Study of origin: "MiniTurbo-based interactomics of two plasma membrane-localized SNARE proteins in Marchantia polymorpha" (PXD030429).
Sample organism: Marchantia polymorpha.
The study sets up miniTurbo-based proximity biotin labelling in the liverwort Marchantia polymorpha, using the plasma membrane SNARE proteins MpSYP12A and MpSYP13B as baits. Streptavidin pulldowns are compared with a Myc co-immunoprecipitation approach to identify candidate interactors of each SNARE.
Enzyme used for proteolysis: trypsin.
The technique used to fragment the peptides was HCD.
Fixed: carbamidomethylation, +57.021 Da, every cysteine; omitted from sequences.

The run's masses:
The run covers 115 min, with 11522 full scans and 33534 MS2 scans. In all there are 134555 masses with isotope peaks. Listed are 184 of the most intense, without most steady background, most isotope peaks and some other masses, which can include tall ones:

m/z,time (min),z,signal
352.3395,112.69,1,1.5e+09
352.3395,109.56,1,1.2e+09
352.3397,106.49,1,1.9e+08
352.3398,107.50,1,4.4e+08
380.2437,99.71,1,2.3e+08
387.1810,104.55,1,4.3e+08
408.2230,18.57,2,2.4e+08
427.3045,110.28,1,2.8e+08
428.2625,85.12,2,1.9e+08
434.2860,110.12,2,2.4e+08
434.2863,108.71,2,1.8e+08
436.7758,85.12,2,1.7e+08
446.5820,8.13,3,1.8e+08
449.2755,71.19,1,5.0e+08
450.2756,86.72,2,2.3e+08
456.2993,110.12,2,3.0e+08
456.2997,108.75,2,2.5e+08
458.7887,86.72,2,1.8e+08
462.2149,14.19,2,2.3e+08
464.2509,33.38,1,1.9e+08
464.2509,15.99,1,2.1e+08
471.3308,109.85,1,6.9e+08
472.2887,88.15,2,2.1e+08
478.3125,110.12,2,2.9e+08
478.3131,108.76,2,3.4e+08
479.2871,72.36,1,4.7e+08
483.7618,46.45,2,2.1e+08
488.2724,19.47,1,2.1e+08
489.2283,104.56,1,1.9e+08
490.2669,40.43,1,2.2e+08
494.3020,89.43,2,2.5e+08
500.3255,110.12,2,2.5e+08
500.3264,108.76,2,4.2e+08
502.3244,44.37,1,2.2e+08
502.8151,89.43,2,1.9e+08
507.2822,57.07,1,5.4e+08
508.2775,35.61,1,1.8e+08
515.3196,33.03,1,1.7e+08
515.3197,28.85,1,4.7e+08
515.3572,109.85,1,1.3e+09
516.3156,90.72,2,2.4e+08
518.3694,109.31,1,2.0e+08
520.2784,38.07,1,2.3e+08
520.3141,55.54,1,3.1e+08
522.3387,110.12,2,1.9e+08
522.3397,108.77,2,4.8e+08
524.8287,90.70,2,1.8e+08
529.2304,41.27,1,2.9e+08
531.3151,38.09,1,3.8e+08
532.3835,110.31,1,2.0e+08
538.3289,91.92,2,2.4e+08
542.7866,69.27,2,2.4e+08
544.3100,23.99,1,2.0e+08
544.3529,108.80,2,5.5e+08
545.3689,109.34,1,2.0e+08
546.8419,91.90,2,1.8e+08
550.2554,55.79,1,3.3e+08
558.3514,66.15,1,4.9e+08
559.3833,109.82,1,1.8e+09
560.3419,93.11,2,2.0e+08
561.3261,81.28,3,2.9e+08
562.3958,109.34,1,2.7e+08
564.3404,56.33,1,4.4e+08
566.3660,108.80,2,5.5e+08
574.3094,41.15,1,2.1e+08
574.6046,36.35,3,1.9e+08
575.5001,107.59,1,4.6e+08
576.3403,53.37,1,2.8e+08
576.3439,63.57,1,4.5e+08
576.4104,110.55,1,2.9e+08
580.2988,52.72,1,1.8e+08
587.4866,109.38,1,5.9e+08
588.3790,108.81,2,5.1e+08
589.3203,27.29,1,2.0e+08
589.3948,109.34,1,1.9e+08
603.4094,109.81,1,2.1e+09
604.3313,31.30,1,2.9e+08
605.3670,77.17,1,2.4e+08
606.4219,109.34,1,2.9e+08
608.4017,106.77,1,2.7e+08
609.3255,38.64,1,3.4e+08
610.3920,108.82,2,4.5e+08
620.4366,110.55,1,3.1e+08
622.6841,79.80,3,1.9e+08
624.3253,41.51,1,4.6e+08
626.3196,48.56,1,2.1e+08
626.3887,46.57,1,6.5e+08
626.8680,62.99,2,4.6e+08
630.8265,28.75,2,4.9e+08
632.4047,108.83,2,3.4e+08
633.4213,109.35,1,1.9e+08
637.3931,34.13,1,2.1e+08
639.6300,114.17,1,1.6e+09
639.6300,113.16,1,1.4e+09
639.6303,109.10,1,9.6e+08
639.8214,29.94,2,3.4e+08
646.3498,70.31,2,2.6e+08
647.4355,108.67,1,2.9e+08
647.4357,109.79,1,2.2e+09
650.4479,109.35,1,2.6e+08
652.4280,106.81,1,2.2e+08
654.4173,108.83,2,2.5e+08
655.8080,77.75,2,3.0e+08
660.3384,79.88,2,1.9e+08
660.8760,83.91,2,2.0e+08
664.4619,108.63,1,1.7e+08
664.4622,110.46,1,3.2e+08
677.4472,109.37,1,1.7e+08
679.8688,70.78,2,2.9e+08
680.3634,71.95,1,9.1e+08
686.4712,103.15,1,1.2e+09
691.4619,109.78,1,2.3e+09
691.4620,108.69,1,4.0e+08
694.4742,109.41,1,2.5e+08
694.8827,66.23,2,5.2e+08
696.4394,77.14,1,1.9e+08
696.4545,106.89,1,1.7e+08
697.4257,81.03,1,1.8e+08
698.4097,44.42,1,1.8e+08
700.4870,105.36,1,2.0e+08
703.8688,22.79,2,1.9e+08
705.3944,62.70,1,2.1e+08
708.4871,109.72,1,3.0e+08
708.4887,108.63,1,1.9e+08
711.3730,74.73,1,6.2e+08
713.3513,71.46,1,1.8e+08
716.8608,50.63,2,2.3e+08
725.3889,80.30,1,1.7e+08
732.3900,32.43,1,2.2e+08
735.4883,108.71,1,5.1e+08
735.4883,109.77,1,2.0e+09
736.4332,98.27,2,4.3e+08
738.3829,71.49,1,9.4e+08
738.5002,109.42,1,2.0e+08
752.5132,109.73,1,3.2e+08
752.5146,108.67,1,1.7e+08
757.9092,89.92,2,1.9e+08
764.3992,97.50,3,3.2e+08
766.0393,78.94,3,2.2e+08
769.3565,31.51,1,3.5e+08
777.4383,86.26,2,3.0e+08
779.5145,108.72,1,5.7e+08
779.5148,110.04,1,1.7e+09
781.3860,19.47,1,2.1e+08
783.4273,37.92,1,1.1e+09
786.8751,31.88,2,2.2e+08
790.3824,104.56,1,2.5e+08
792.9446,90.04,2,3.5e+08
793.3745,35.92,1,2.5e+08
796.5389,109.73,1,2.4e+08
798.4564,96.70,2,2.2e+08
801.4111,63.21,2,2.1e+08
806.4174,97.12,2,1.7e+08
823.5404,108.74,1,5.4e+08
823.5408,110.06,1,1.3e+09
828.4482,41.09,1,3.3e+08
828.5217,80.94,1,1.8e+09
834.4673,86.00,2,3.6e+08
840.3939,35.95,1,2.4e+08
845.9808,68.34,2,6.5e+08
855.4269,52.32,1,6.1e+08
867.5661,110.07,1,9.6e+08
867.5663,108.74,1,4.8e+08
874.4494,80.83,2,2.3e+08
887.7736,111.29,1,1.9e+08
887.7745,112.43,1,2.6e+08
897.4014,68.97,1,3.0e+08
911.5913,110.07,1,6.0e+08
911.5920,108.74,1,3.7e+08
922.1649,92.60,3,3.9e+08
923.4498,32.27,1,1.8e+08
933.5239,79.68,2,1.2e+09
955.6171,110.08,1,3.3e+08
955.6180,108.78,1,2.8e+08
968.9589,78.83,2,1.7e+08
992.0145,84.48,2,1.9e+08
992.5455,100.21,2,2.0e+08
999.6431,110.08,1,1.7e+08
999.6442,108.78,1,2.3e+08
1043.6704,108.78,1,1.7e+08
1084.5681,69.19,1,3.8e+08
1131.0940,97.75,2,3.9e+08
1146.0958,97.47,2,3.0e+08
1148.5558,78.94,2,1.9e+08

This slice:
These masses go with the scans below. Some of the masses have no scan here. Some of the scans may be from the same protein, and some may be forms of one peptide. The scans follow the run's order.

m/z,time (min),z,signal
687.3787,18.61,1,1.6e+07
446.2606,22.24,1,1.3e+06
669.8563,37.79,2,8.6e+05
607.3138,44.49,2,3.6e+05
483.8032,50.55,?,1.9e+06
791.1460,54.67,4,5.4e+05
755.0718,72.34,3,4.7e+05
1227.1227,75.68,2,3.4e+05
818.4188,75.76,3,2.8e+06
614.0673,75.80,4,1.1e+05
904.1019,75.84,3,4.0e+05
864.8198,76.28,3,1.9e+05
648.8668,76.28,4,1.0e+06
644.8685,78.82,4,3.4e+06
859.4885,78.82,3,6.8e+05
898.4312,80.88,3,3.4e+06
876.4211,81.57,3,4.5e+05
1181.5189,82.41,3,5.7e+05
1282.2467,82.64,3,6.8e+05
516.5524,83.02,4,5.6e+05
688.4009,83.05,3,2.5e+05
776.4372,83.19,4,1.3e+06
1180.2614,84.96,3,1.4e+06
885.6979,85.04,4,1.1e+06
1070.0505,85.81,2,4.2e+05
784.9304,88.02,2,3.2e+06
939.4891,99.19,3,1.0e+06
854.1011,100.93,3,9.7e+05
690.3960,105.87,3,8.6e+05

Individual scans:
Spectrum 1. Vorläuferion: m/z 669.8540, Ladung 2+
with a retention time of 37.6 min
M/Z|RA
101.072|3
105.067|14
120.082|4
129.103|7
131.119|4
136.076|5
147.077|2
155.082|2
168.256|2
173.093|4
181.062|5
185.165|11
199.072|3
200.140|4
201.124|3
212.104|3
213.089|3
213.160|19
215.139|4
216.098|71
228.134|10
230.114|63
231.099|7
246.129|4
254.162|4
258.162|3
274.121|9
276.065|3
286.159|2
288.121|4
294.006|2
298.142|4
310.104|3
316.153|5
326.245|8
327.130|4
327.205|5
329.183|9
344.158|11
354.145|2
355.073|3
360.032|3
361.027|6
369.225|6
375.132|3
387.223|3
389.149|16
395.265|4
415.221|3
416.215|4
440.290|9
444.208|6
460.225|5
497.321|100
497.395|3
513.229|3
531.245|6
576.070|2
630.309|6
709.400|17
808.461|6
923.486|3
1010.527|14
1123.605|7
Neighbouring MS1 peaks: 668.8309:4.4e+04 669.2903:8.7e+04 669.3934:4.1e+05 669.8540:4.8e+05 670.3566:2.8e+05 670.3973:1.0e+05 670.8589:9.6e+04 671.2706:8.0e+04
Match: SQISDVPDPRPK (confidence 99%)
From: S1 motif domain-containing protein (MARPO_0023s0130, A0A2R6XCJ2)
Ions assigned: [(101.072, "imm(Q)"), (129.103, "y1-18"), (199.072, "b2-17"), (201.124, "internal-IS"), (213.089, "internal-PD"), (216.098, "b2"), (254.162, "internal-PR"), (298.142, "internal-ISD-18"), (316.153, "internal-ISD"), (329.183, "b3"), (415.221, "internal-ISDV"), (416.215, "b4"), (444.208, "internal-QISD"), (497.321, "y4"), (513.229, "b5-18"), (531.245, "b5"), (630.309, "b6"), (709.400, "y6"), (808.461, "y7"), (923.486, "y8"), (1010.527, "y9"), (1123.605, "y10")]

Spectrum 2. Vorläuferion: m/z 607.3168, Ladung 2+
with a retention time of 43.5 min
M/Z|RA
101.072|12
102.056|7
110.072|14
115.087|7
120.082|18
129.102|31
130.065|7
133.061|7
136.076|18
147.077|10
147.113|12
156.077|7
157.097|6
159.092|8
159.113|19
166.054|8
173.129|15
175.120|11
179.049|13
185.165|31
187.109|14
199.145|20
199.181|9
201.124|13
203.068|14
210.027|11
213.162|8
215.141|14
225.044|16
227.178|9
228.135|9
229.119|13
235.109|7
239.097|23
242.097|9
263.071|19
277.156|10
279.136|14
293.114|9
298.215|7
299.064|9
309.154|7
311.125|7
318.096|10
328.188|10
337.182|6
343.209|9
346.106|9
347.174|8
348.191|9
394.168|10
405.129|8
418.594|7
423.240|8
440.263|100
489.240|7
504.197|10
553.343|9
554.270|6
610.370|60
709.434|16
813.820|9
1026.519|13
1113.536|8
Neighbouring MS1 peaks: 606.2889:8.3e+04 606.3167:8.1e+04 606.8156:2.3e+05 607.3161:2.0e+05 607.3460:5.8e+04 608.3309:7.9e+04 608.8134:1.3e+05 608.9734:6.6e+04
Match: VSDSDVGLPPAR at M+1 (confidence 99%)
From: S1 motif domain-containing protein (MARPO_0023s0130, A0A2R6XCJ2)
Ions assigned: [(159.113, "a2"), (175.120, "y1"), (187.109, "b2"), (318.096, "internal-DSD"), (343.209, "y3"), (405.129, "internal-SDSD"), (423.240, "y4-17"), (440.263, "y4"), (504.197, "b5"), (553.343, "y5"), (610.370, "y6"), (709.434, "y7"), (1026.519, "y10"), (1113.536, "y11")]

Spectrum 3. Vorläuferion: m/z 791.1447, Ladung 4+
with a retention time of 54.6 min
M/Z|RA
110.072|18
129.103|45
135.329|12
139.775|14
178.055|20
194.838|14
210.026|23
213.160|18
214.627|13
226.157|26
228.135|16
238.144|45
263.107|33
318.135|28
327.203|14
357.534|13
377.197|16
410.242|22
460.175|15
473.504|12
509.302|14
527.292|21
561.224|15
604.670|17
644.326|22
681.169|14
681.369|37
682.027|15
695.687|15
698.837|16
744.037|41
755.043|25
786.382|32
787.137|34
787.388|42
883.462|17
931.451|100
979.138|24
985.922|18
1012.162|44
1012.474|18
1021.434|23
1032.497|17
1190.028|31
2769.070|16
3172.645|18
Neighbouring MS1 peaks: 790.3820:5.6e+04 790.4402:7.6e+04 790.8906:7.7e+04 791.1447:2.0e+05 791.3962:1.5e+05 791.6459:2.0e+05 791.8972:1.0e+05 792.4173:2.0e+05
Match: KPSIVEKPQLAEAMNEPTHEPETGSSPTR at M+1 (confidence 45%); alternatively KPSIVEKPQLAEAMN[Deamidated]EPTHEPETGSSPTR (confidence 10%); alternatively anything else (confidence 45%)
From: S1 motif domain-containing protein (MARPO_0023s0130, A0A2R6XCJ2), if the peptide is right
Ions assigned for the first candidate: [(110.072, "imm(H)"), (226.157, "b2"), (410.242, "internal-PQLA"), (744.037, "b20(3+)"), (786.382, "precursor-18(4+)"), (883.462, "b16(2+)"), (931.451, "y9"), (979.138, "y27(3+)"), (1190.028, "y22(2+)")]

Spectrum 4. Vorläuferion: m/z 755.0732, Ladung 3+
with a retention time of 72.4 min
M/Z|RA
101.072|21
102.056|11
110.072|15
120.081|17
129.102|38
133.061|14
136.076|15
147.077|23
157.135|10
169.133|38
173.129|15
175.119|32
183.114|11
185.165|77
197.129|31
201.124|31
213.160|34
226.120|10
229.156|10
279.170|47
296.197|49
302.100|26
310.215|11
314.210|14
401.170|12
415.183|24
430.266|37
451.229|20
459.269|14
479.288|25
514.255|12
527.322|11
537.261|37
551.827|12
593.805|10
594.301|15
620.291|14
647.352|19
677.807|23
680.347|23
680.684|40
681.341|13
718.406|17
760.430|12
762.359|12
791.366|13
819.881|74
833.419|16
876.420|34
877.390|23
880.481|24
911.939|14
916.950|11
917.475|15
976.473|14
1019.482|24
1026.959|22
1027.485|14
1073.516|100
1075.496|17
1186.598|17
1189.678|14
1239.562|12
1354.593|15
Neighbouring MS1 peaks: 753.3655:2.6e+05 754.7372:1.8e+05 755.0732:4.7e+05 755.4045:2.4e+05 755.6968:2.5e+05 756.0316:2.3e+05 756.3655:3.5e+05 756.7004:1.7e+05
Match: KTSLPPQQPVLPVDEESLER at M+1 (confidence 90%)
From: S1 motif domain-containing protein (MARPO_0023s0130, A0A2R6XCJ2)
Ions assigned: [(101.072, "imm(Q)"), (102.056, "imm(E)"), (175.119, "y1"), (310.215, "internal-PVL"), (430.266, "b4"), (451.229, "internal-PPQQ"), (527.322, "b5"), (537.261, "y9(2+)"), (593.805, "y10(2+)"), (647.352, "internal-PPQQPV"), (762.359, "y6"), (877.390, "y7"), (880.481, "b8"), (976.473, "y8"), (1073.516, "y9"), (1186.598, "y10"), (1189.678, "b11")]

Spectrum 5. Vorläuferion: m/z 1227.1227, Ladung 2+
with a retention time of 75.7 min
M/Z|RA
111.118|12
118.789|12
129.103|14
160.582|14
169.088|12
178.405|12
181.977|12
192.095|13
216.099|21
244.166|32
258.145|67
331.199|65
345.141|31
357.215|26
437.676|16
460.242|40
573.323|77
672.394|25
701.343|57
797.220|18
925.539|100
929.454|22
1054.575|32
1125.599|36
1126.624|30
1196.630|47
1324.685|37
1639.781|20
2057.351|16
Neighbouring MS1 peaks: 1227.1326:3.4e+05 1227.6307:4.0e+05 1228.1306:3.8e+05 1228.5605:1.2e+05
Match: SAVVSQEIDAEQAAEGPVVIESPK (confidence 99%)
From: Ribosomal protein (Mp_1g07500, A0AAF6AMK8)
Ions assigned: [(129.103, "y1-18"), (216.099, "internal-SQ"), (244.166, "y2"), (258.145, "b3"), (331.199, "y3"), (345.141, "internal-SQE"), (357.215, "b4"), (460.242, "y4"), (573.323, "y5"), (672.394, "y6"), (701.343, "b7"), (925.539, "y9"), (929.454, "b9"), (1054.575, "y10"), (1125.599, "y11"), (1196.630, "y12"), (1324.685, "y13")]

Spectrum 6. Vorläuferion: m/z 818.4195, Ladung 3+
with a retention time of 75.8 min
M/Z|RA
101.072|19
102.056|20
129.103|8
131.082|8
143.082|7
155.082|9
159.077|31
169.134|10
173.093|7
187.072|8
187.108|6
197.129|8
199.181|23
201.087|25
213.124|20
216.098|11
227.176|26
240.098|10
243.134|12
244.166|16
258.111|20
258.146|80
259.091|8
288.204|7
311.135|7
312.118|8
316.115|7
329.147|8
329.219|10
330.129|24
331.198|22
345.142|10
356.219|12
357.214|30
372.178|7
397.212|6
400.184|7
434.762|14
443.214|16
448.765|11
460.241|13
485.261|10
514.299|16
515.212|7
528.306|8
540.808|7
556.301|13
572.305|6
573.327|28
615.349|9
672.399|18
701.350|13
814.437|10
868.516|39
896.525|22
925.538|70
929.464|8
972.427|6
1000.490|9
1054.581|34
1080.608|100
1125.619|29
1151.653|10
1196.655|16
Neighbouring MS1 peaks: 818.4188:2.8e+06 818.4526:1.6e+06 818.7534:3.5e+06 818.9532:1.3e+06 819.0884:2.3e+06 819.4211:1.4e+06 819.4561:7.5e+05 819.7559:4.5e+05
Same neutral mass as scan 5, at another charge and at about the same time. Shared peaks include scan 5's y3, y4, y5, y6, y9, y10, y11 and y12.
Match: SAVVSQEIDAEQAAEGPVVIESPK (confidence 99%)
From: Ribosomal protein (Mp_1g07500, A0AAF6AMK8)
Ions assigned: [(101.072, "imm(Q)"), (102.056, "imm(E)"), (129.103, "y1-18"), (131.082, "a2"), (143.082, "internal-AA"), (155.082, "internal-GP"), (159.077, "b2"), (169.134, "internal-PV-28"), (173.093, "internal-AE-28"), (187.072, "internal-DA"), (187.108, "internal-VS"), (197.129, "internal-PV"), (201.087, "internal-AE"), (216.098, "internal-SQ"), (240.098, "internal-QE-18"), (243.134, "internal-EI"), (244.166, "y2"), (258.111, "internal-QE"), (258.146, "b3"), (311.135, "internal-AEQ-18"), (316.115, "internal-DAE"), (329.147, "internal-AEQ"), (329.219, "a4"), (331.198, "y3"), (345.142, "internal-SQE"), (357.214, "b4"), (400.184, "internal-AEQA"), (434.762, "y8(2+)"), (443.214, "y4-17"), (460.241, "y4"), (556.301, "y5-17"), (572.305, "b6"), (573.327, "y5"), (672.399, "y6"), (701.350, "b7"), (814.437, "b8"), (868.516, "y8"), (925.538, "y9"), (929.464, "b9"), (1000.490, "b10"), (1054.581, "y10"), (1125.619, "y11"), (1196.655, "y12")]

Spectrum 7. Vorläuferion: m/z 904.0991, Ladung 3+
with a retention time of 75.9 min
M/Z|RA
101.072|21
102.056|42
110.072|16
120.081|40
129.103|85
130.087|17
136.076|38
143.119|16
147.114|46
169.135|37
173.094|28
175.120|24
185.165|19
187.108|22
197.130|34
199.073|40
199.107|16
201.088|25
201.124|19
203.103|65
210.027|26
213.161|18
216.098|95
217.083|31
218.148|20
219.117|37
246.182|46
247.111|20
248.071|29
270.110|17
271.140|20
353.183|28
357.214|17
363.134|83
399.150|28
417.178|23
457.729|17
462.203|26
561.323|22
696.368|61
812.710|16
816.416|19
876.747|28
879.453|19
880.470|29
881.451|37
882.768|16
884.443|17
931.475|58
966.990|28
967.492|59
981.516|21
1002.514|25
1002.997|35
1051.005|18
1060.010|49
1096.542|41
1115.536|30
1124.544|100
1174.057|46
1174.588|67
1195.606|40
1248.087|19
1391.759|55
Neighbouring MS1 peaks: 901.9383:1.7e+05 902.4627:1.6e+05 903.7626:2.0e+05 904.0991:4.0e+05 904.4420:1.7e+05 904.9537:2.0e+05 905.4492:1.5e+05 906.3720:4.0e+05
Match: TNM[Oxidation]VEDAATEGEGELEKNTLSVEVK at M+1 (confidence 90%)
From: S1 motif domain-containing protein (MARPO_0023s0130, A0A2R6XCJ2)
Ions assigned: [(102.056, "imm(E)"), (129.103, "y1-18"), (130.087, "y1-17"), (147.114, "y1"), (199.073, "b2-17"), (216.098, "b2"), (246.182, "y2"), (357.214, "y3-18"), (363.134, "b3"), (462.203, "b4"), (561.323, "y5"), (816.416, "y15(2+)"), (931.475, "y17(2+)"), (966.990, "y18(2+)"), (967.492, "y18(2+) M+1"), (1002.514, "y19(2+)"), (1051.005, "y20-18(2+)"), (1060.010, "y20(2+)"), (1115.536, "y21-18(2+)"), (1124.544, "y21(2+)"), (1174.057, "y22(2+)")]

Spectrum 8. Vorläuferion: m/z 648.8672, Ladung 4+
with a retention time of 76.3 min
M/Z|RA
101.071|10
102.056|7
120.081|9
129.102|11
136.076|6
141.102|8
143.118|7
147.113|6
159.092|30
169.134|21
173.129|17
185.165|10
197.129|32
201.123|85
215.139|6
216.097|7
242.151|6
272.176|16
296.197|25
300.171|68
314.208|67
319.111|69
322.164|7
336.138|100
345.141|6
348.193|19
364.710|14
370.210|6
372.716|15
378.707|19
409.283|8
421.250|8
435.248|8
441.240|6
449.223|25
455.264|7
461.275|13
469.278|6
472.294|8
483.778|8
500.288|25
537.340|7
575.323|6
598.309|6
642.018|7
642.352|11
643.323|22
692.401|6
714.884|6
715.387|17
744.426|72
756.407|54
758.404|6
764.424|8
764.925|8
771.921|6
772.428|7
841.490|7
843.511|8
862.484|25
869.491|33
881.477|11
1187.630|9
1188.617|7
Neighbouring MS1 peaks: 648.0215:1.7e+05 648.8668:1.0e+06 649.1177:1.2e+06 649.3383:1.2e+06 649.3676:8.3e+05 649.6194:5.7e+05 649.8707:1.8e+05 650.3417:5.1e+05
Match: LM[Oxidation]RPEIIPVVIQTNEVPSGKVEK (confidence 90%)
From: S1 motif domain-containing protein (MARPO_0023s0130, A0A2R6XCJ2)
Ions assigned: [(101.071, "imm(Q)"), (102.056, "imm(E)"), (129.102, "y1-18"), (147.113, "y1"), (197.129, "b2-64"), (296.197, "internal-PVV"), (322.164, "b5(2+)"), (345.141, "internal-TNE"), (370.210, "internal-PSGK"), (372.716, "y7(2+)"), (378.707, "b6(2+)"), (409.283, "internal-IPVV"), (435.248, "b7(2+)"), (469.278, "internal-PSGKV"), (483.778, "b8(2+)"), (537.340, "internal-PVVIQ"), (575.323, "y16(3+)"), (643.323, "b5"), (714.884, "y13(2+)"), (744.426, "y7"), (756.407, "b6"), (764.424, "y14(2+)"), (764.925, "y14(2+) M+1"), (841.490, "a7"), (862.484, "y16(2+)"), (869.491, "b7"), (1187.630, "y11")]

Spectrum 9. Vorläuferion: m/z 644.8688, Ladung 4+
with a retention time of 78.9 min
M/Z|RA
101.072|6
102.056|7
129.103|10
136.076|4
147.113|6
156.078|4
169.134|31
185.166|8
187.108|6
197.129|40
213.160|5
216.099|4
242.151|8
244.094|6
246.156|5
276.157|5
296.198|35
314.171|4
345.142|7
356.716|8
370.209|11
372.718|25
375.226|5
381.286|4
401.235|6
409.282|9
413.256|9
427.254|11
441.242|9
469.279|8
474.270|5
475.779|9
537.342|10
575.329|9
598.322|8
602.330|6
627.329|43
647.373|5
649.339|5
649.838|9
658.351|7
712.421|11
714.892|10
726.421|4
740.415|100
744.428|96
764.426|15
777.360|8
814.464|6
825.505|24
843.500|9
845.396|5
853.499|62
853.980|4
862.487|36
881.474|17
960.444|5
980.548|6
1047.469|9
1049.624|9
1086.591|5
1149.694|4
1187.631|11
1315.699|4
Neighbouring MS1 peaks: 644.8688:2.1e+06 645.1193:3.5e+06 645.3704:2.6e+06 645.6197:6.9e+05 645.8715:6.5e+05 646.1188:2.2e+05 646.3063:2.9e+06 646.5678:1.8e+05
Against scan 8, the neutral mass is about 15.99 Da lighter. Recurring here: that scan's y1, y7, y7(2+), y11, y13(2+), y14(2+), y16(2+) and y16(3+). Moved by the same mass, divided by the ion's charge: scan 8's b5 to 627.329, b5(2+) to 314.171, b6 to 740.415, b7 to 853.499, b7(2+) to 427.254.
Match: LMRPEIIPVVIQTNEVPSGKVEK (confidence 99%)
From: S1 motif domain-containing protein (MARPO_0023s0130, A0A2R6XCJ2)
Ions assigned: [(101.072, "imm(Q)"), (102.056, "imm(E)"), (129.103, "y1-18"), (147.113, "y1"), (169.134, "internal-PV-28"), (185.166, "internal-VI-28"), (197.129, "internal-PV"), (213.160, "internal-VI"), (216.099, "internal-TN"), (242.151, "internal-IQ"), (244.094, "internal-NE"), (276.157, "y2"), (296.198, "internal-PVV"), (314.171, "b5(2+)"), (345.142, "internal-TNE"), (370.209, "internal-PSGK"), (372.718, "y7(2+)"), (375.226, "y3"), (401.235, "b3"), (409.282, "internal-IPVV"), (427.254, "b7(2+)"), (469.279, "internal-PSGKV"), (475.779, "b8(2+)"), (537.342, "internal-PVVIQ"), (575.329, "y16(3+)"), (598.322, "internal-PSGKVE"), (627.329, "b5"), (647.373, "y6"), (649.339, "y12-18(2+)"), (649.838, "y12-17(2+)"), (658.351, "y12(2+)"), (712.421, "a6"), (714.892, "y13(2+)"), (726.421, "y7-18"), (740.415, "b6"), (744.428, "y7"), (764.426, "y14(2+)"), (825.505, "a7"), (843.500, "y8"), (853.499, "b7"), (853.980, "y16-17(2+)"), (862.487, "y16(2+)"), (1049.624, "b9"), (1086.591, "y10"), (1187.631, "y11"), (1315.699, "y12")]

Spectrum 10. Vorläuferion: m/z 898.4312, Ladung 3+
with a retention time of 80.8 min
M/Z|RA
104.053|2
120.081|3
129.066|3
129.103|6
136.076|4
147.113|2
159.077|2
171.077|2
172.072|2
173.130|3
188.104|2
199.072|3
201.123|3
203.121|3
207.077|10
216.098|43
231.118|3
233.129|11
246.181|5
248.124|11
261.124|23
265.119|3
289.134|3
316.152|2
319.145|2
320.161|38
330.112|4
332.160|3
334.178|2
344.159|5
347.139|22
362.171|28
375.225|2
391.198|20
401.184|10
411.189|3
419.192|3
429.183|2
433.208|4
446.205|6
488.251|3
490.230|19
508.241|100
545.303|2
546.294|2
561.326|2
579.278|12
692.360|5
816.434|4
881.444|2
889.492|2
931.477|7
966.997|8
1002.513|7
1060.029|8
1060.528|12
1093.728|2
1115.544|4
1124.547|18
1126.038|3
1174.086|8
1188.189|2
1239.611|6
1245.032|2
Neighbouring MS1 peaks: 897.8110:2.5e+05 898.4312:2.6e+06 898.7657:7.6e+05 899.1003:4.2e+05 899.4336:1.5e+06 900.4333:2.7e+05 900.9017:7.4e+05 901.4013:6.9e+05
Match: TNMVEDAATEGEGELEKNTLSVEVK (confidence 99%)
From: S1 motif domain-containing protein (MARPO_0023s0130, A0A2R6XCJ2)
Ions assigned: [(104.053, "imm(M)"), (129.103, "y1-18"), (147.113, "y1"), (188.104, "a2"), (199.072, "b2-17"), (216.098, "b2"), (246.181, "y2"), (316.152, "internal-SVE"), (319.145, "a3"), (330.112, "b3-17"), (347.139, "b3"), (375.225, "y3"), (429.183, "b4-17"), (446.205, "b4"), (561.326, "y5"), (816.434, "y15(2+)"), (889.492, "y8"), (931.477, "y17(2+)"), (966.997, "y18(2+)"), (1002.513, "y19(2+)"), (1060.029, "y20(2+)"), (1060.528, "y20(2+) M+1"), (1115.544, "y21-18(2+)"), (1124.547, "y21(2+)"), (1174.086, "y22(2+)"), (1239.611, "y23(2+)")]

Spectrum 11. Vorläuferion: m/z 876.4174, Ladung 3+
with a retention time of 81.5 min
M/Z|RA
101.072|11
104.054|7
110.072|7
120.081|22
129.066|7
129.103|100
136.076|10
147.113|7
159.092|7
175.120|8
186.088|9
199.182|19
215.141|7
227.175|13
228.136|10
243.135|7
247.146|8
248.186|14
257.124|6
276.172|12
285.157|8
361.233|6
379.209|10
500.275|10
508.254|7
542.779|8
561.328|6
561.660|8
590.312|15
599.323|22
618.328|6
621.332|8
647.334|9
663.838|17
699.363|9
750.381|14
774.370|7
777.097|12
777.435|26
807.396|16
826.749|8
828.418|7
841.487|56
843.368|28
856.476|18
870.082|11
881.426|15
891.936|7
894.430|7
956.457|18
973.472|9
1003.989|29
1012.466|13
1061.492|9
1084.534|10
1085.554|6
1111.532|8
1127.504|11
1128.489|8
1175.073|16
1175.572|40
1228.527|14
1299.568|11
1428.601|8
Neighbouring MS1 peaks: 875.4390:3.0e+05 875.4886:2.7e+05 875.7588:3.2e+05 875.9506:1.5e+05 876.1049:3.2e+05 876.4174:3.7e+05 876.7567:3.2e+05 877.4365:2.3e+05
Match: AGGASGNRGDLKLEATDMMELEFGR at M+2 (confidence 99%)
From: S1 motif domain-containing protein (MARPO_0023s0130, A0A2R6XCJ2)
Ions assigned: [(101.072, "a2"), (104.054, "imm(M)"), (120.081, "imm(F)"), (129.066, "b2"), (175.120, "y1"), (186.088, "b3"), (257.124, "b4"), (379.209, "y3"), (508.254, "y4"), (542.779, "b12(2+)"), (590.312, "b13-18(2+)"), (599.323, "b13(2+)"), (621.332, "y5"), (663.838, "b14(2+)"), (699.363, "b15(2+)"), (750.381, "y6"), (807.396, "b17(2+)"), (843.368, "b10"), (870.082, "precursor-17(3+)"), (881.426, "y7"), (891.936, "y15(2+)"), (956.457, "b11"), (1012.466, "y8"), (1084.534, "b12"), (1127.504, "y9"), (1228.527, "y10"), (1299.568, "y11"), (1428.601, "y12")]

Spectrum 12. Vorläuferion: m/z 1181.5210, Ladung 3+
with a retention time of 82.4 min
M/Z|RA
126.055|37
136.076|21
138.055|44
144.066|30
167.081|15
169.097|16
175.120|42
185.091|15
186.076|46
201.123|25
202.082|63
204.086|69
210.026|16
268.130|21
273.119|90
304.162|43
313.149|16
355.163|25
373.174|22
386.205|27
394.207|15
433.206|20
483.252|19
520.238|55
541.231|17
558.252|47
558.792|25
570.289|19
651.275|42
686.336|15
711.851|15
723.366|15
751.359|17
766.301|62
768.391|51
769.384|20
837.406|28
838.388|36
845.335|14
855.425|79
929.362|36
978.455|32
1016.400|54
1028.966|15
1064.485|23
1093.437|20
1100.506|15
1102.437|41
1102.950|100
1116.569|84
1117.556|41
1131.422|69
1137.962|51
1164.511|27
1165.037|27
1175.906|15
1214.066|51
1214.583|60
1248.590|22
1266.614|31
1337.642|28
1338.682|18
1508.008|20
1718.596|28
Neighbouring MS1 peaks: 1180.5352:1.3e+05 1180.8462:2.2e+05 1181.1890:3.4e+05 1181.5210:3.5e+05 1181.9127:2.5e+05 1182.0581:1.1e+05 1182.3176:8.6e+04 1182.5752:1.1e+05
Match: SNALGDPLSPNTVAPSTSIEDDDIDSYDMSEER at M+2 (confidence 95%)
From: S1 motif domain-containing protein (MARPO_0023s0130, A0A2R6XCJ2)
Ions assigned: [(136.076, "imm(Y)"), (167.081, "internal-SP-18"), (169.097, "internal-AP"), (175.120, "y1"), (185.091, "internal-SP"), (201.123, "internal-LS"), (202.082, "b2"), (273.119, "b3"), (304.162, "y2"), (313.149, "internal-PNT"), (373.174, "internal-PSTS"), (386.205, "b4"), (433.206, "y3"), (483.252, "internal-PNTVA"), (520.238, "y4"), (541.231, "b6-17"), (558.252, "b6"), (651.275, "y5"), (751.359, "b8-17"), (766.301, "y6"), (768.391, "b8"), (837.406, "b9-18"), (838.388, "b9-17"), (855.425, "b9"), (929.362, "y7"), (1016.400, "y8"), (1093.437, "y19-18(2+)"), (1102.437, "y19(2+)"), (1131.422, "y9"), (1137.962, "y20(2+)"), (1266.614, "b13")]

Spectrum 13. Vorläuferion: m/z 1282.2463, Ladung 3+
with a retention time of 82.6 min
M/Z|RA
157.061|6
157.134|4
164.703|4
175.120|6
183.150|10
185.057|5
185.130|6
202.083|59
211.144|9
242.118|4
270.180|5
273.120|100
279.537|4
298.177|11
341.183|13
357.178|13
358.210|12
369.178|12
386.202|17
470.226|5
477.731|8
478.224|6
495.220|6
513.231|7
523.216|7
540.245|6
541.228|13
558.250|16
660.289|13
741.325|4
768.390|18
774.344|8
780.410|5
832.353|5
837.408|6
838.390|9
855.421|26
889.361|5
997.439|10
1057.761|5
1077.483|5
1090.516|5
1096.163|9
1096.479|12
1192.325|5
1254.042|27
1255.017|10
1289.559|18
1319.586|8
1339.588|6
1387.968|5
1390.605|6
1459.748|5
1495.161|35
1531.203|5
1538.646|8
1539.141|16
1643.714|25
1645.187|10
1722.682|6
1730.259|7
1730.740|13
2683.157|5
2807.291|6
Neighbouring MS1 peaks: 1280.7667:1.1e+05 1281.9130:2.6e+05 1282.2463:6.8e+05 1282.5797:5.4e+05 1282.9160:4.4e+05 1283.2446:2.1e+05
Match: SNALGDPLSPNTVAPSTSIEDDDIDSYDMSEERFR at M+1 (confidence 90%)
From: S1 motif domain-containing protein (MARPO_0023s0130, A0A2R6XCJ2)
Ions assigned: [(157.134, "internal-AL-28"), (175.120, "y1"), (183.150, "internal-PL-28"), (185.057, "b2-17"), (185.130, "internal-AL"), (202.083, "b2"), (211.144, "internal-PL"), (273.120, "b3"), (298.177, "internal-PLS"), (357.178, "internal-ALGD"), (358.210, "a4"), (369.178, "b4-17"), (386.202, "b4"), (477.731, "y7(2+)"), (540.245, "b6-18"), (541.228, "b6-17"), (558.250, "b6"), (660.289, "y10(2+)"), (768.390, "b8"), (774.344, "y12(2+)"), (837.408, "b9-18"), (838.390, "b9-17"), (855.421, "b9"), (889.361, "y14(2+)"), (1254.042, "y21(2+)"), (1289.559, "y22(2+)"), (1319.586, "y10"), (1495.161, "y26(2+)"), (1538.646, "y27(2+)"), (1539.141, "y27(2+) M+1"), (1643.714, "y29(2+)")]

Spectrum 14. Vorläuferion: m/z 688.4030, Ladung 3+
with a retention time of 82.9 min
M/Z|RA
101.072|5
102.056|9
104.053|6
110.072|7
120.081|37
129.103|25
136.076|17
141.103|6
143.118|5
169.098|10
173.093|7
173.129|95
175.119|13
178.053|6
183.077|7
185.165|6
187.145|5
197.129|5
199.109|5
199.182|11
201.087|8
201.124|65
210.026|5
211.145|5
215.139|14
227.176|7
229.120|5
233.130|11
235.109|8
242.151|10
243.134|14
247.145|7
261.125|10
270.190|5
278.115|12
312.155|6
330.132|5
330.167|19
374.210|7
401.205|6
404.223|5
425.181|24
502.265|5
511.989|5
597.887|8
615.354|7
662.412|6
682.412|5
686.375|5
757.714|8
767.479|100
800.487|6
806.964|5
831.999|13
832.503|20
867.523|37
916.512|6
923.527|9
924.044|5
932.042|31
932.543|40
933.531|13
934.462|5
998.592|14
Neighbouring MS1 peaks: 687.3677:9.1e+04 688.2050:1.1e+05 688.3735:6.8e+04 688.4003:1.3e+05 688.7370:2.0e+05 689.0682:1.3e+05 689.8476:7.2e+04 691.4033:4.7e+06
Match: SLEAEPLELEGLIRKPLR (confidence 90%)
From: S1 motif domain-containing protein (MARPO_0023s0130, A0A2R6XCJ2)
Ions assigned: [(102.056, "imm(E)"), (173.093, "internal-EA-28"), (173.129, "a2"), (175.119, "y1"), (183.077, "internal-EA-18"), (199.182, "internal-LI-28"), (201.087, "internal-EA"), (201.124, "b2"), (211.145, "internal-PL"), (215.139, "internal-LE-28"), (227.176, "internal-LI"), (243.134, "internal-LE"), (312.155, "b3-18"), (330.132, "internal-EAE"), (330.167, "b3"), (401.205, "b4"), (597.887, "y10(2+)"), (662.412, "y11(2+)"), (767.479, "y13(2+)"), (831.999, "y14(2+)"), (832.503, "y14(2+) M+1"), (867.523, "y15(2+)"), (923.527, "y16-17(2+)"), (932.042, "y16(2+)"), (932.543, "y16(2+) M+1")]

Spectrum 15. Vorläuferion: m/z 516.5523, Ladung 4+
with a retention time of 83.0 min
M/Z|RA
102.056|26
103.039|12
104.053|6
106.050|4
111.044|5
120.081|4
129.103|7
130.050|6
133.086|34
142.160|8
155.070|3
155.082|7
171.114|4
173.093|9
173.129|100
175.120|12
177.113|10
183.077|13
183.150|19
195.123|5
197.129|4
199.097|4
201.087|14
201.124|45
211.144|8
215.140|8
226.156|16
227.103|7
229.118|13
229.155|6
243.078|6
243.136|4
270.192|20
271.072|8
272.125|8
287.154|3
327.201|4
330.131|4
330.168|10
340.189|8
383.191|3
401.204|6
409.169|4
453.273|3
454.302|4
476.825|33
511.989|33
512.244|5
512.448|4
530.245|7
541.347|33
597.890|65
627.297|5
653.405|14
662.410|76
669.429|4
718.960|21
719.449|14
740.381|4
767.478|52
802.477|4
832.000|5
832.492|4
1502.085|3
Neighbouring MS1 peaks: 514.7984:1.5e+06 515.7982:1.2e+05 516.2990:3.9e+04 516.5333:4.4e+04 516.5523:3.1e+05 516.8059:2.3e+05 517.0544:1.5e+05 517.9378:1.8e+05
Same neutral mass as scan 14, at another charge and at about the same time. Recurring here: that scan's b2, b3, b4, y1, y10(2+), y11(2+), y13(2+) and y14(2+).
Match: SLEAEPLELEGLIRKPLR (confidence 99%)
From: S1 motif domain-containing protein (MARPO_0023s0130, A0A2R6XCJ2)
Ions assigned: [(102.056, "imm(E)"), (171.114, "internal-GL"), (173.093, "internal-EA-28"), (173.129, "a2"), (175.120, "y1"), (183.077, "internal-EA-18"), (183.150, "internal-PL-28"), (201.087, "internal-EA"), (201.124, "b2"), (211.144, "internal-PL"), (215.140, "internal-LE-28"), (226.156, "internal-KP"), (227.103, "internal-EP"), (243.136, "internal-LE"), (270.192, "y2-18"), (330.131, "internal-EAE"), (330.168, "b3"), (340.189, "internal-EPL"), (383.191, "b4-18"), (401.204, "b4"), (453.273, "internal-PLEL"), (476.825, "y8(2+)"), (511.989, "y13(3+)"), (530.245, "b5"), (541.347, "y9(2+)"), (597.890, "y10(2+)"), (627.297, "b6"), (653.405, "y11-18(2+)"), (662.410, "y11(2+)"), (718.960, "y12(2+)"), (740.381, "b7"), (767.478, "y13(2+)"), (832.000, "y14(2+)")]

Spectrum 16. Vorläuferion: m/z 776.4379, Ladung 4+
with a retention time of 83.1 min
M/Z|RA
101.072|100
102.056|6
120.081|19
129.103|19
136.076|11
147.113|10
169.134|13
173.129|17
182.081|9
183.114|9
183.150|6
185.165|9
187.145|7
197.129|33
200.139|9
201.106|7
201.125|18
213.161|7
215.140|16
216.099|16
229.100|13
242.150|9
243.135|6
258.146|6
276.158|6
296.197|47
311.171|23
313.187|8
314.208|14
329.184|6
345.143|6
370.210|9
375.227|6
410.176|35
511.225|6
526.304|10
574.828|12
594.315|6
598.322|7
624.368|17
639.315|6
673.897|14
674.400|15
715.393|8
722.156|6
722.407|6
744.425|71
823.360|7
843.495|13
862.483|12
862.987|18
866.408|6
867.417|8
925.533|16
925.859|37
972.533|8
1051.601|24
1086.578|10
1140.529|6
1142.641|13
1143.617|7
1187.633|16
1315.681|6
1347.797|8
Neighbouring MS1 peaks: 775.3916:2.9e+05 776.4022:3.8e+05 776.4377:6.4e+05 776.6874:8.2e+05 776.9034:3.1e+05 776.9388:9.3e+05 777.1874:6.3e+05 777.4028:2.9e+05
Compared with scan 9, the neutral mass is about 526.28 Da heavier. Recurring here: that scan's y2, y3, y7, y8, y10, y11, y12 and y16(2+).
Match: LSQPTLMRPEIIPVVIQTNEVPSGKVEK (confidence 90%)
From: S1 motif domain-containing protein (MARPO_0023s0130, A0A2R6XCJ2)
Ions assigned: [(101.072, "imm(Q)"), (102.056, "imm(E)"), (129.103, "y1-18"), (147.113, "y1"), (173.129, "a2"), (183.114, "b2-18"), (201.125, "b2"), (258.146, "y2-18"), (276.158, "y2"), (296.197, "internal-PVV"), (311.171, "b3-18"), (329.184, "b3"), (345.143, "internal-TNE"), (370.210, "internal-PSGK"), (375.227, "y3"), (594.315, "y11(2+)"), (598.322, "internal-PSGKVE"), (744.425, "y7"), (843.495, "y8"), (862.483, "y16(2+)"), (862.987, "y16(2+) M+1"), (925.533, "y25(3+)"), (925.859, "y25(3+) M+1"), (972.533, "y9"), (1086.578, "y10"), (1187.633, "y11"), (1315.681, "y12")]

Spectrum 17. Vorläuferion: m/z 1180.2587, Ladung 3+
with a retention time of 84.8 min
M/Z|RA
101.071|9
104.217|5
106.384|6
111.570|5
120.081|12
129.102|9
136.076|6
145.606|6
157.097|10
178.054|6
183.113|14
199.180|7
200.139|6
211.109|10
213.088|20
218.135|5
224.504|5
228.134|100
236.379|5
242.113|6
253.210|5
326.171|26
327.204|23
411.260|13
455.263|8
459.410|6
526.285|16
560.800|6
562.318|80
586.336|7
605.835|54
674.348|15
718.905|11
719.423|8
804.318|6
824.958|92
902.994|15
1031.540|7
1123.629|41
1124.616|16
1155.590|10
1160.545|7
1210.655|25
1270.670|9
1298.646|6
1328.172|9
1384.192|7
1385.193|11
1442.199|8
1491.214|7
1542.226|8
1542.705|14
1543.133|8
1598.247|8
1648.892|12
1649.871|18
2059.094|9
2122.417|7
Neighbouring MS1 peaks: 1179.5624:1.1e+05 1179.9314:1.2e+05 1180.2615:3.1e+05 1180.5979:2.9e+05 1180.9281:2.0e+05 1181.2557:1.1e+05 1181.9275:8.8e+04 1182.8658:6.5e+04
Match: LNVQSNDNNTQTFEQGVPDLISPPVRPPGFEK at M+1 (confidence 65%); alternatively LNVQSNDN[Deamidated]NTQTFEQGVPDLISPPVRPPGFEK (confidence 5%); alternatively LNVQSN[Deamidated]DNNTQTFEQGVPDLISPPVRPPGFEK (confidence 5%); alternatively LNVQSNDNN[Deamidated]TQTFEQGVPDLISPPVRPPGFEK (confidence 5%); alternatively anything else (confidence 20%)
From: S1 motif domain-containing protein (MARPO_0023s0130, A0A2R6XCJ2)
Ions assigned for the first candidate: [(101.071, "imm(Q)"), (120.081, "imm(F)"), (129.102, "y1-18"), (157.097, "internal-GV"), (200.139, "a2"), (211.109, "b2-17"), (213.088, "internal-PD"), (228.134, "b2"), (326.171, "internal-PDL"), (327.204, "b3"), (411.260, "internal-LISP"), (455.263, "b4"), (526.285, "internal-PDLIS"), (562.318, "y10(2+)"), (605.835, "y11(2+)"), (674.348, "y6"), (718.905, "y13(2+)"), (824.958, "y15(2+)"), (902.994, "y17(2+)"), (1031.540, "y19(2+)"), (1123.629, "y10"), (1155.590, "y21(2+)"), (1210.655, "y11"), (1384.192, "y25(2+)"), (1542.226, "y28(2+)"), (1648.892, "y15")]

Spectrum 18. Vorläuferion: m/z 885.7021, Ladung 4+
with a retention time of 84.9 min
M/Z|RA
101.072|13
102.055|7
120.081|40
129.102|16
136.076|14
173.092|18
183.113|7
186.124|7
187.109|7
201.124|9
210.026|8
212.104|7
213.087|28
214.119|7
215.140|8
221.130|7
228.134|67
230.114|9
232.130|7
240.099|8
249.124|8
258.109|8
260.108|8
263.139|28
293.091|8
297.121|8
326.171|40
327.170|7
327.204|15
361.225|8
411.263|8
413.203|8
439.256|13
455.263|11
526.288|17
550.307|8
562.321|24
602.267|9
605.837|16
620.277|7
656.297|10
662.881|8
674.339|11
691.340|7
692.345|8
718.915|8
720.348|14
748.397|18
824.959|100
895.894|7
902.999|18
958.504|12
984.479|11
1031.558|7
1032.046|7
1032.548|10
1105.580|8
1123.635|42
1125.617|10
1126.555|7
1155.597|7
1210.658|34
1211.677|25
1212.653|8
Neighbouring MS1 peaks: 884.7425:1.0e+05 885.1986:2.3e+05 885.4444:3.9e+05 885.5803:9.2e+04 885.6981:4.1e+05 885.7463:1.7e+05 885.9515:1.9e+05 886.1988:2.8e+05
Match: LNVQSNDNNTQTFEQGVPDLISPPVRPPGFEK at M+2 (confidence 80%); alternatively anything else (confidence 20%)
From: S1 motif domain-containing protein (MARPO_0023s0130, A0A2R6XCJ2), if the peptide is right
Ions assigned: [(101.072, "imm(Q)"), (102.055, "imm(E)"), (120.081, "imm(F)"), (129.102, "y1-18"), (183.113, "internal-IS-18"), (186.124, "internal-NV-28"), (201.124, "internal-IS"), (212.104, "internal-TQ-18"), (213.087, "internal-PD"), (214.119, "internal-NV"), (221.130, "internal-TF-28"), (228.134, "b2"), (230.114, "internal-TQ"), (240.099, "internal-EQ-18"), (249.124, "internal-TF"), (258.109, "internal-EQ"), (326.171, "internal-PDL"), (327.204, "b3"), (411.263, "internal-LISP"), (439.256, "internal-PDLI"), (455.263, "b4"), (526.288, "internal-PDLIS"), (550.307, "y15(3+)"), (562.321, "y10(2+)"), (605.837, "y11(2+)"), (674.339, "y6"), (718.915, "y13(2+)"), (824.959, "y15(2+)"), (902.999, "y17(2+)"), (958.504, "y18-17(2+)"), (1031.558, "y19(2+)"), (1123.635, "y10"), (1155.597, "y21(2+)"), (1210.658, "y11")]

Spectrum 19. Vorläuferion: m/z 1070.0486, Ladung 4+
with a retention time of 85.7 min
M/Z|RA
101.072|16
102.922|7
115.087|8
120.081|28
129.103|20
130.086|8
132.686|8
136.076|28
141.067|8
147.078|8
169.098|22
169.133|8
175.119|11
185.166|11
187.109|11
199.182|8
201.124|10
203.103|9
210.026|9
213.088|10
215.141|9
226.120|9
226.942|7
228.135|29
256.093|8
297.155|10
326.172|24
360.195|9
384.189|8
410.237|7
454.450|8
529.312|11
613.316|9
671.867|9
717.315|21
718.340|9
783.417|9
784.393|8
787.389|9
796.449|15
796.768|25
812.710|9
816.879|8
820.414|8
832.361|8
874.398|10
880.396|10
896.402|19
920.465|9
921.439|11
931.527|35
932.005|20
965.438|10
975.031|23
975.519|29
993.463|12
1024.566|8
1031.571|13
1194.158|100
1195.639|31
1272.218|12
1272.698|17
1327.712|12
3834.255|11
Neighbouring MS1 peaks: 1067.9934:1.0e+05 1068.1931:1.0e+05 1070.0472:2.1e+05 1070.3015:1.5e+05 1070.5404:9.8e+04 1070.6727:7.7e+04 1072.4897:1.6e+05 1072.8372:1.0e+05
Match: LNVQSNDNNTQTFEQGVPDLISPPVRPPGFEKLDASPVR at M+1 (confidence 45%); alternatively anything else (confidence 55%)
From: S1 motif domain-containing protein (MARPO_0023s0130, A0A2R6XCJ2), if the peptide is right
Ions assigned: [(101.072, "imm(Q)"), (120.081, "imm(F)"), (175.119, "y1"), (228.135, "b2"), (326.172, "internal-PDL"), (529.312, "y5"), (796.449, "y22(3+)"), (931.527, "y17(2+)"), (975.031, "y18(2+)"), (1031.571, "y19(2+)"), (1194.158, "y22(2+)"), (1272.218, "y24(2+)"), (1327.712, "y25-17(2+)")]

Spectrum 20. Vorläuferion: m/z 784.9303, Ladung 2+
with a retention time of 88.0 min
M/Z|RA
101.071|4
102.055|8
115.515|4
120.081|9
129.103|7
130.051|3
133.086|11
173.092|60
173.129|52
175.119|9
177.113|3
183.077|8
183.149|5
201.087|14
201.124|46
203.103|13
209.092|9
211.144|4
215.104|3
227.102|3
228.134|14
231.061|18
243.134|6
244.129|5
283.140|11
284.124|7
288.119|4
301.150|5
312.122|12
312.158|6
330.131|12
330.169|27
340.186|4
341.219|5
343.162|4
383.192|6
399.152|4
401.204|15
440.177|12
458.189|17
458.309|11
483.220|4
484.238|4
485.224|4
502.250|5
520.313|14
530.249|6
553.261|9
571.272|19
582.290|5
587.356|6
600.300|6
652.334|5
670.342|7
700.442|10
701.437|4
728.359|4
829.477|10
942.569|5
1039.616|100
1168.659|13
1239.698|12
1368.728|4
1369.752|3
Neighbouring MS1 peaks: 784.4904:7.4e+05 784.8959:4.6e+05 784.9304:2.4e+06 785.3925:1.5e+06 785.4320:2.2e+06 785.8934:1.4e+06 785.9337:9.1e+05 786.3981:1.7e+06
Compared with scan 15, this peptide measures about 494.33 Da lighter. Shared peaks include that scan's b2, b3, b4, b5 and y1. Moved by the same mass, divided by the ion's charge: that scan's y13(2+) to 520.313 (y9(2+) here).
Match: SLEAEPLELEGLIR (confidence 99%)
From: S1 motif domain-containing protein (MARPO_0023s0130, A0A2R6XCJ2)
Ions assigned: [(102.055, "imm(E)"), (173.092, "internal-EA-28"), (173.129, "a2"), (175.119, "y1"), (183.077, "internal-EA-18"), (183.149, "internal-PL-28"), (201.087, "internal-EA"), (201.124, "b2"), (209.092, "internal-EP-18"), (211.144, "internal-PL"), (227.102, "internal-EP"), (243.134, "internal-LE"), (312.122, "internal-EAE-18"), (312.158, "b3-18"), (330.131, "internal-EAE"), (330.169, "b3"), (340.186, "internal-EPL"), (383.192, "b4-18"), (401.204, "b4"), (458.309, "y4"), (502.250, "a5"), (520.313, "y9(2+)"), (530.249, "b5"), (587.356, "y5"), (700.442, "y6"), (829.477, "y7"), (942.569, "y8"), (1039.616, "y9"), (1168.659, "y10"), (1239.698, "y11"), (1368.728, "y12")]

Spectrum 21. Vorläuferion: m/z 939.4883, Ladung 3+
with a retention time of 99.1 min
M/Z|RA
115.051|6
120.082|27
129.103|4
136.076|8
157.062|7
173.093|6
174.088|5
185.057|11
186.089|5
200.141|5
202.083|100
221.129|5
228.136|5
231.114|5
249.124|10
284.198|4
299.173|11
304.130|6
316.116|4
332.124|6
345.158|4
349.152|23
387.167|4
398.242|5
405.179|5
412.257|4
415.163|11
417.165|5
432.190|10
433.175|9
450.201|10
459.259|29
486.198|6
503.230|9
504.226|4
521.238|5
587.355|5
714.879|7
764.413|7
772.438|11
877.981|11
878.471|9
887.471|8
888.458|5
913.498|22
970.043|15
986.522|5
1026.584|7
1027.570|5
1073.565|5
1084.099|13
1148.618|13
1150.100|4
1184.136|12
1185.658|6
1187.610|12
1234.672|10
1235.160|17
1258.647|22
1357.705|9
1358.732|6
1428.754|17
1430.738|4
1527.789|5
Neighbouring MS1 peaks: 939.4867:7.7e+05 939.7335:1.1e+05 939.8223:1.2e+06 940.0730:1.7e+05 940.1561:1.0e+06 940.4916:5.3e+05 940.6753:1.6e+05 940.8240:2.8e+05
Match: SNFTAEDLLANLVAVANSVDANKPSGAK (confidence 99%)
From: Ribosomal protein (Mp_1g07500, A0AAF6AMK8)
Ions assigned: [(120.082, "imm(F)"), (129.103, "y1-18"), (173.093, "y4-17(2+)"), (174.088, "a2"), (185.057, "b2-17"), (186.089, "internal-AN"), (200.141, "y2-18"), (202.083, "b2"), (221.129, "y5-18(2+)"), (228.136, "internal-NL"), (231.114, "internal-FT-18"), (249.124, "internal-FT"), (284.198, "internal-LVA"), (299.173, "internal-LAN"), (316.116, "internal-AED"), (332.124, "b3-17"), (349.152, "b3"), (398.242, "internal-ANLV"), (412.257, "internal-LLAN"), (417.165, "internal-TAED"), (432.190, "b4-18"), (433.175, "b4-17"), (450.201, "b4"), (459.259, "y5"), (503.230, "b5-18"), (521.238, "b5"), (587.355, "y6"), (714.879, "y15(2+)"), (764.413, "y16(2+)"), (772.438, "y8"), (877.981, "y18(2+)"), (887.471, "y9"), (913.498, "y19(2+)"), (970.043, "y20(2+)"), (986.522, "y10"), (1026.584, "y21(2+)"), (1073.565, "y11"), (1084.099, "y22(2+)"), (1148.618, "y23(2+)"), (1184.136, "y24(2+)"), (1187.610, "y12"), (1234.672, "y25(2+)"), (1258.647, "y13"), (1357.705, "y14"), (1428.754, "y15")]

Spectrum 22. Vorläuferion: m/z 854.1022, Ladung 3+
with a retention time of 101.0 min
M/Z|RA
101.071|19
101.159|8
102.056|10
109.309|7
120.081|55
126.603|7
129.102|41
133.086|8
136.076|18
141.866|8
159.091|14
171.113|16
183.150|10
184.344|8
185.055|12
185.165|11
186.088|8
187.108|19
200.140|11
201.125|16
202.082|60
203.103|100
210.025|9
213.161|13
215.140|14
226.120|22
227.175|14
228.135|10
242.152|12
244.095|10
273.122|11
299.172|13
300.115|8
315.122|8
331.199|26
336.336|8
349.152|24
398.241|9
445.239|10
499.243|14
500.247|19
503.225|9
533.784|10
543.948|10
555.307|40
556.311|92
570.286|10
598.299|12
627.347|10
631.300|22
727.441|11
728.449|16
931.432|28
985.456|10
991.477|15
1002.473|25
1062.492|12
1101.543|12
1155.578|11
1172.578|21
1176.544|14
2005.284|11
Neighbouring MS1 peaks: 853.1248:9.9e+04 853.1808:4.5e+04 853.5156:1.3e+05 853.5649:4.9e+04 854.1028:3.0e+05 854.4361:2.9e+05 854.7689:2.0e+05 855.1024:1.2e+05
Relative to scan 21, the neutral mass is about 256.16 Da lighter. The peaks in common include scan 21's b2 and b3. Shifted by that mass: scan 21's y5 to 203.103 (y2 here), y6 to 331.199 (y3 here), y9 to 631.300 (y6 here), y12 to 931.432 (y9 here), y13 to 1002.473 (y10 here).
Match: SNFTAEDLLANLVAVANSVDANKPS (confidence 99%)
From: Ribosomal protein (Mp_1g07500, A0AAF6AMK8)
Ions assigned: [(102.056, "imm(E)"), (120.081, "imm(F)"), (171.113, "internal-VA"), (185.055, "b2-17"), (186.088, "internal-AN"), (187.108, "internal-SV"), (202.082, "b2"), (203.103, "y2"), (227.175, "internal-LL"), (299.172, "internal-LAN"), (331.199, "y3"), (349.152, "b3"), (445.239, "y4"), (499.243, "y5-17"), (503.225, "b5-18"), (631.300, "y6"), (931.432, "y9"), (985.456, "y10-17"), (991.477, "b9"), (1002.473, "y10"), (1062.492, "b10"), (1101.543, "y11"), (1155.578, "y12-17"), (1172.578, "y12"), (1176.544, "b11")]

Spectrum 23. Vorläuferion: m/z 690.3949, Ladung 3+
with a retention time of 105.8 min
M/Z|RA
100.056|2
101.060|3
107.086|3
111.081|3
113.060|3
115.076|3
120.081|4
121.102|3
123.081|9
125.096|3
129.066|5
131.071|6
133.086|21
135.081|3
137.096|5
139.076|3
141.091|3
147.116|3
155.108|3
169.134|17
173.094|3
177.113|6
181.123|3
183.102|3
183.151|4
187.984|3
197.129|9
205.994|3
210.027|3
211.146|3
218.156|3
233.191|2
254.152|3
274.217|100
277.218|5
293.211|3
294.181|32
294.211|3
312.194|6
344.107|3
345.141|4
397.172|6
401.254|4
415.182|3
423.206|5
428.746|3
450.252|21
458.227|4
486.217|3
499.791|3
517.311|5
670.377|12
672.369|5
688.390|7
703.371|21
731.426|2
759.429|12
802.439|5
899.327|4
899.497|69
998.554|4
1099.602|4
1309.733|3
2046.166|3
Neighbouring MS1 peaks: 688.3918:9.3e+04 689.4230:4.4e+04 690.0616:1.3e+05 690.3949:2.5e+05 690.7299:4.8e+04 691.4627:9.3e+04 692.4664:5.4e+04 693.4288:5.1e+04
Match: no peptide assigned

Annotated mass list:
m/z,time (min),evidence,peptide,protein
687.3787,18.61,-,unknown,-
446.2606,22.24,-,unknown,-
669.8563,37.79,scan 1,SQISDVPDPRPK,S1 motif domain-containing protein (A0A2R6XCJ2)
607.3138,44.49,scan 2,VSDSDVGLPPAR at M+1,S1 motif domain-containing protein (A0A2R6XCJ2)
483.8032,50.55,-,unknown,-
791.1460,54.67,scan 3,KPSIVEKPQLAEAMNEPTHEPETGSSPTR at M+1 (only a guess),"S1 motif domain-containing protein (A0A2R6XCJ2), if the peptide is right"
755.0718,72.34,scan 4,KTSLPPQQPVLPVDEESLER at M+1,S1 motif domain-containing protein (A0A2R6XCJ2)
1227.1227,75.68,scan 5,SAVVSQEIDAEQAAEGPVVIESPK,Ribosomal protein (A0AAF6AMK8)
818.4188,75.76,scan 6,SAVVSQEIDAEQAAEGPVVIESPK,Ribosomal protein (A0AAF6AMK8)
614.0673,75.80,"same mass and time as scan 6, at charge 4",SAVVSQEIDAEQAAEGPVVIESPK,Ribosomal protein (A0AAF6AMK8)
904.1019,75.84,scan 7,TNM[Oxidation]VEDAATEGEGELEKNTLSVEVK at M+1,S1 motif domain-containing protein (A0A2R6XCJ2)
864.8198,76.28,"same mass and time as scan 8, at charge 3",LM[Oxidation]RPEIIPVVIQTNEVPSGKVEK,S1 motif domain-containing protein (A0A2R6XCJ2)
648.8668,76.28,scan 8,LM[Oxidation]RPEIIPVVIQTNEVPSGKVEK,S1 motif domain-containing protein (A0A2R6XCJ2)
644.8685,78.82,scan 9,LMRPEIIPVVIQTNEVPSGKVEK,S1 motif domain-containing protein (A0A2R6XCJ2)
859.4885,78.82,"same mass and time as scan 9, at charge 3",LMRPEIIPVVIQTNEVPSGKVEK,S1 motif domain-containing protein (A0A2R6XCJ2)
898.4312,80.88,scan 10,TNMVEDAATEGEGELEKNTLSVEVK,S1 motif domain-containing protein (A0A2R6XCJ2)
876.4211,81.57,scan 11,AGGASGNRGDLKLEATDMMELEFGR at M+2,S1 motif domain-containing protein (A0A2R6XCJ2)
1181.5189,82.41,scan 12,SNALGDPLSPNTVAPSTSIEDDDIDSYDMSEER at M+2,S1 motif domain-containing protein (A0A2R6XCJ2)
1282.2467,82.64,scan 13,SNALGDPLSPNTVAPSTSIEDDDIDSYDMSEERFR at M+1,S1 motif domain-containing protein (A0A2R6XCJ2)
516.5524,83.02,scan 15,SLEAEPLELEGLIRKPLR,S1 motif domain-containing protein (A0A2R6XCJ2)
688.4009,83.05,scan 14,SLEAEPLELEGLIRKPLR,S1 motif domain-containing protein (A0A2R6XCJ2)
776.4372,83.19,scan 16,LSQPTLMRPEIIPVVIQTNEVPSGKVEK,S1 motif domain-containing protein (A0A2R6XCJ2)
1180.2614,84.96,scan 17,LNVQSNDNNTQTFEQGVPDLISPPVRPPGFEK at M+1 (uncertain),S1 motif domain-containing protein (A0A2R6XCJ2)
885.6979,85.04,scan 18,LNVQSNDNNTQTFEQGVPDLISPPVRPPGFEK at M+2 (uncertain),"S1 motif domain-containing protein (A0A2R6XCJ2), if the peptide is right"
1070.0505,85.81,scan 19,LNVQSNDNNTQTFEQGVPDLISPPVRPPGFEKLDASPVR at M+1 (only a guess),"S1 motif domain-containing protein (A0A2R6XCJ2), if the peptide is right"
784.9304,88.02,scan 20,SLEAEPLELEGLIR,S1 motif domain-containing protein (A0A2R6XCJ2)
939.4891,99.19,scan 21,SNFTAEDLLANLVAVANSVDANKPSGAK,Ribosomal protein (A0AAF6AMK8)
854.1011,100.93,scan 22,SNFTAEDLLANLVAVANSVDANKPS,Ribosomal protein (A0AAF6AMK8)
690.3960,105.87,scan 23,unknown,-

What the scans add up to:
- Scans 1, 2, 4, 7, 8, 9, 10, 11, 12, 13, 14, 15, 16, 17 and 20: 12 peptides of S1 motif domain-containing protein (MARPO_0023s0130, A0A2R6XCJ2). These scans cover residues 77-101, 159-190, 213-242, 280-314, 390-401, 410-462 and 525-544 of its 1011 residues. Scans 3, 18 and 19 may belong here too.
- Scans 5, 6, 21 and 22: 3 peptides of Ribosomal protein (Mp_1g07500, A0AAF6AMK8). These scans cover residues 57-80 and 266-293 of its 325 residues.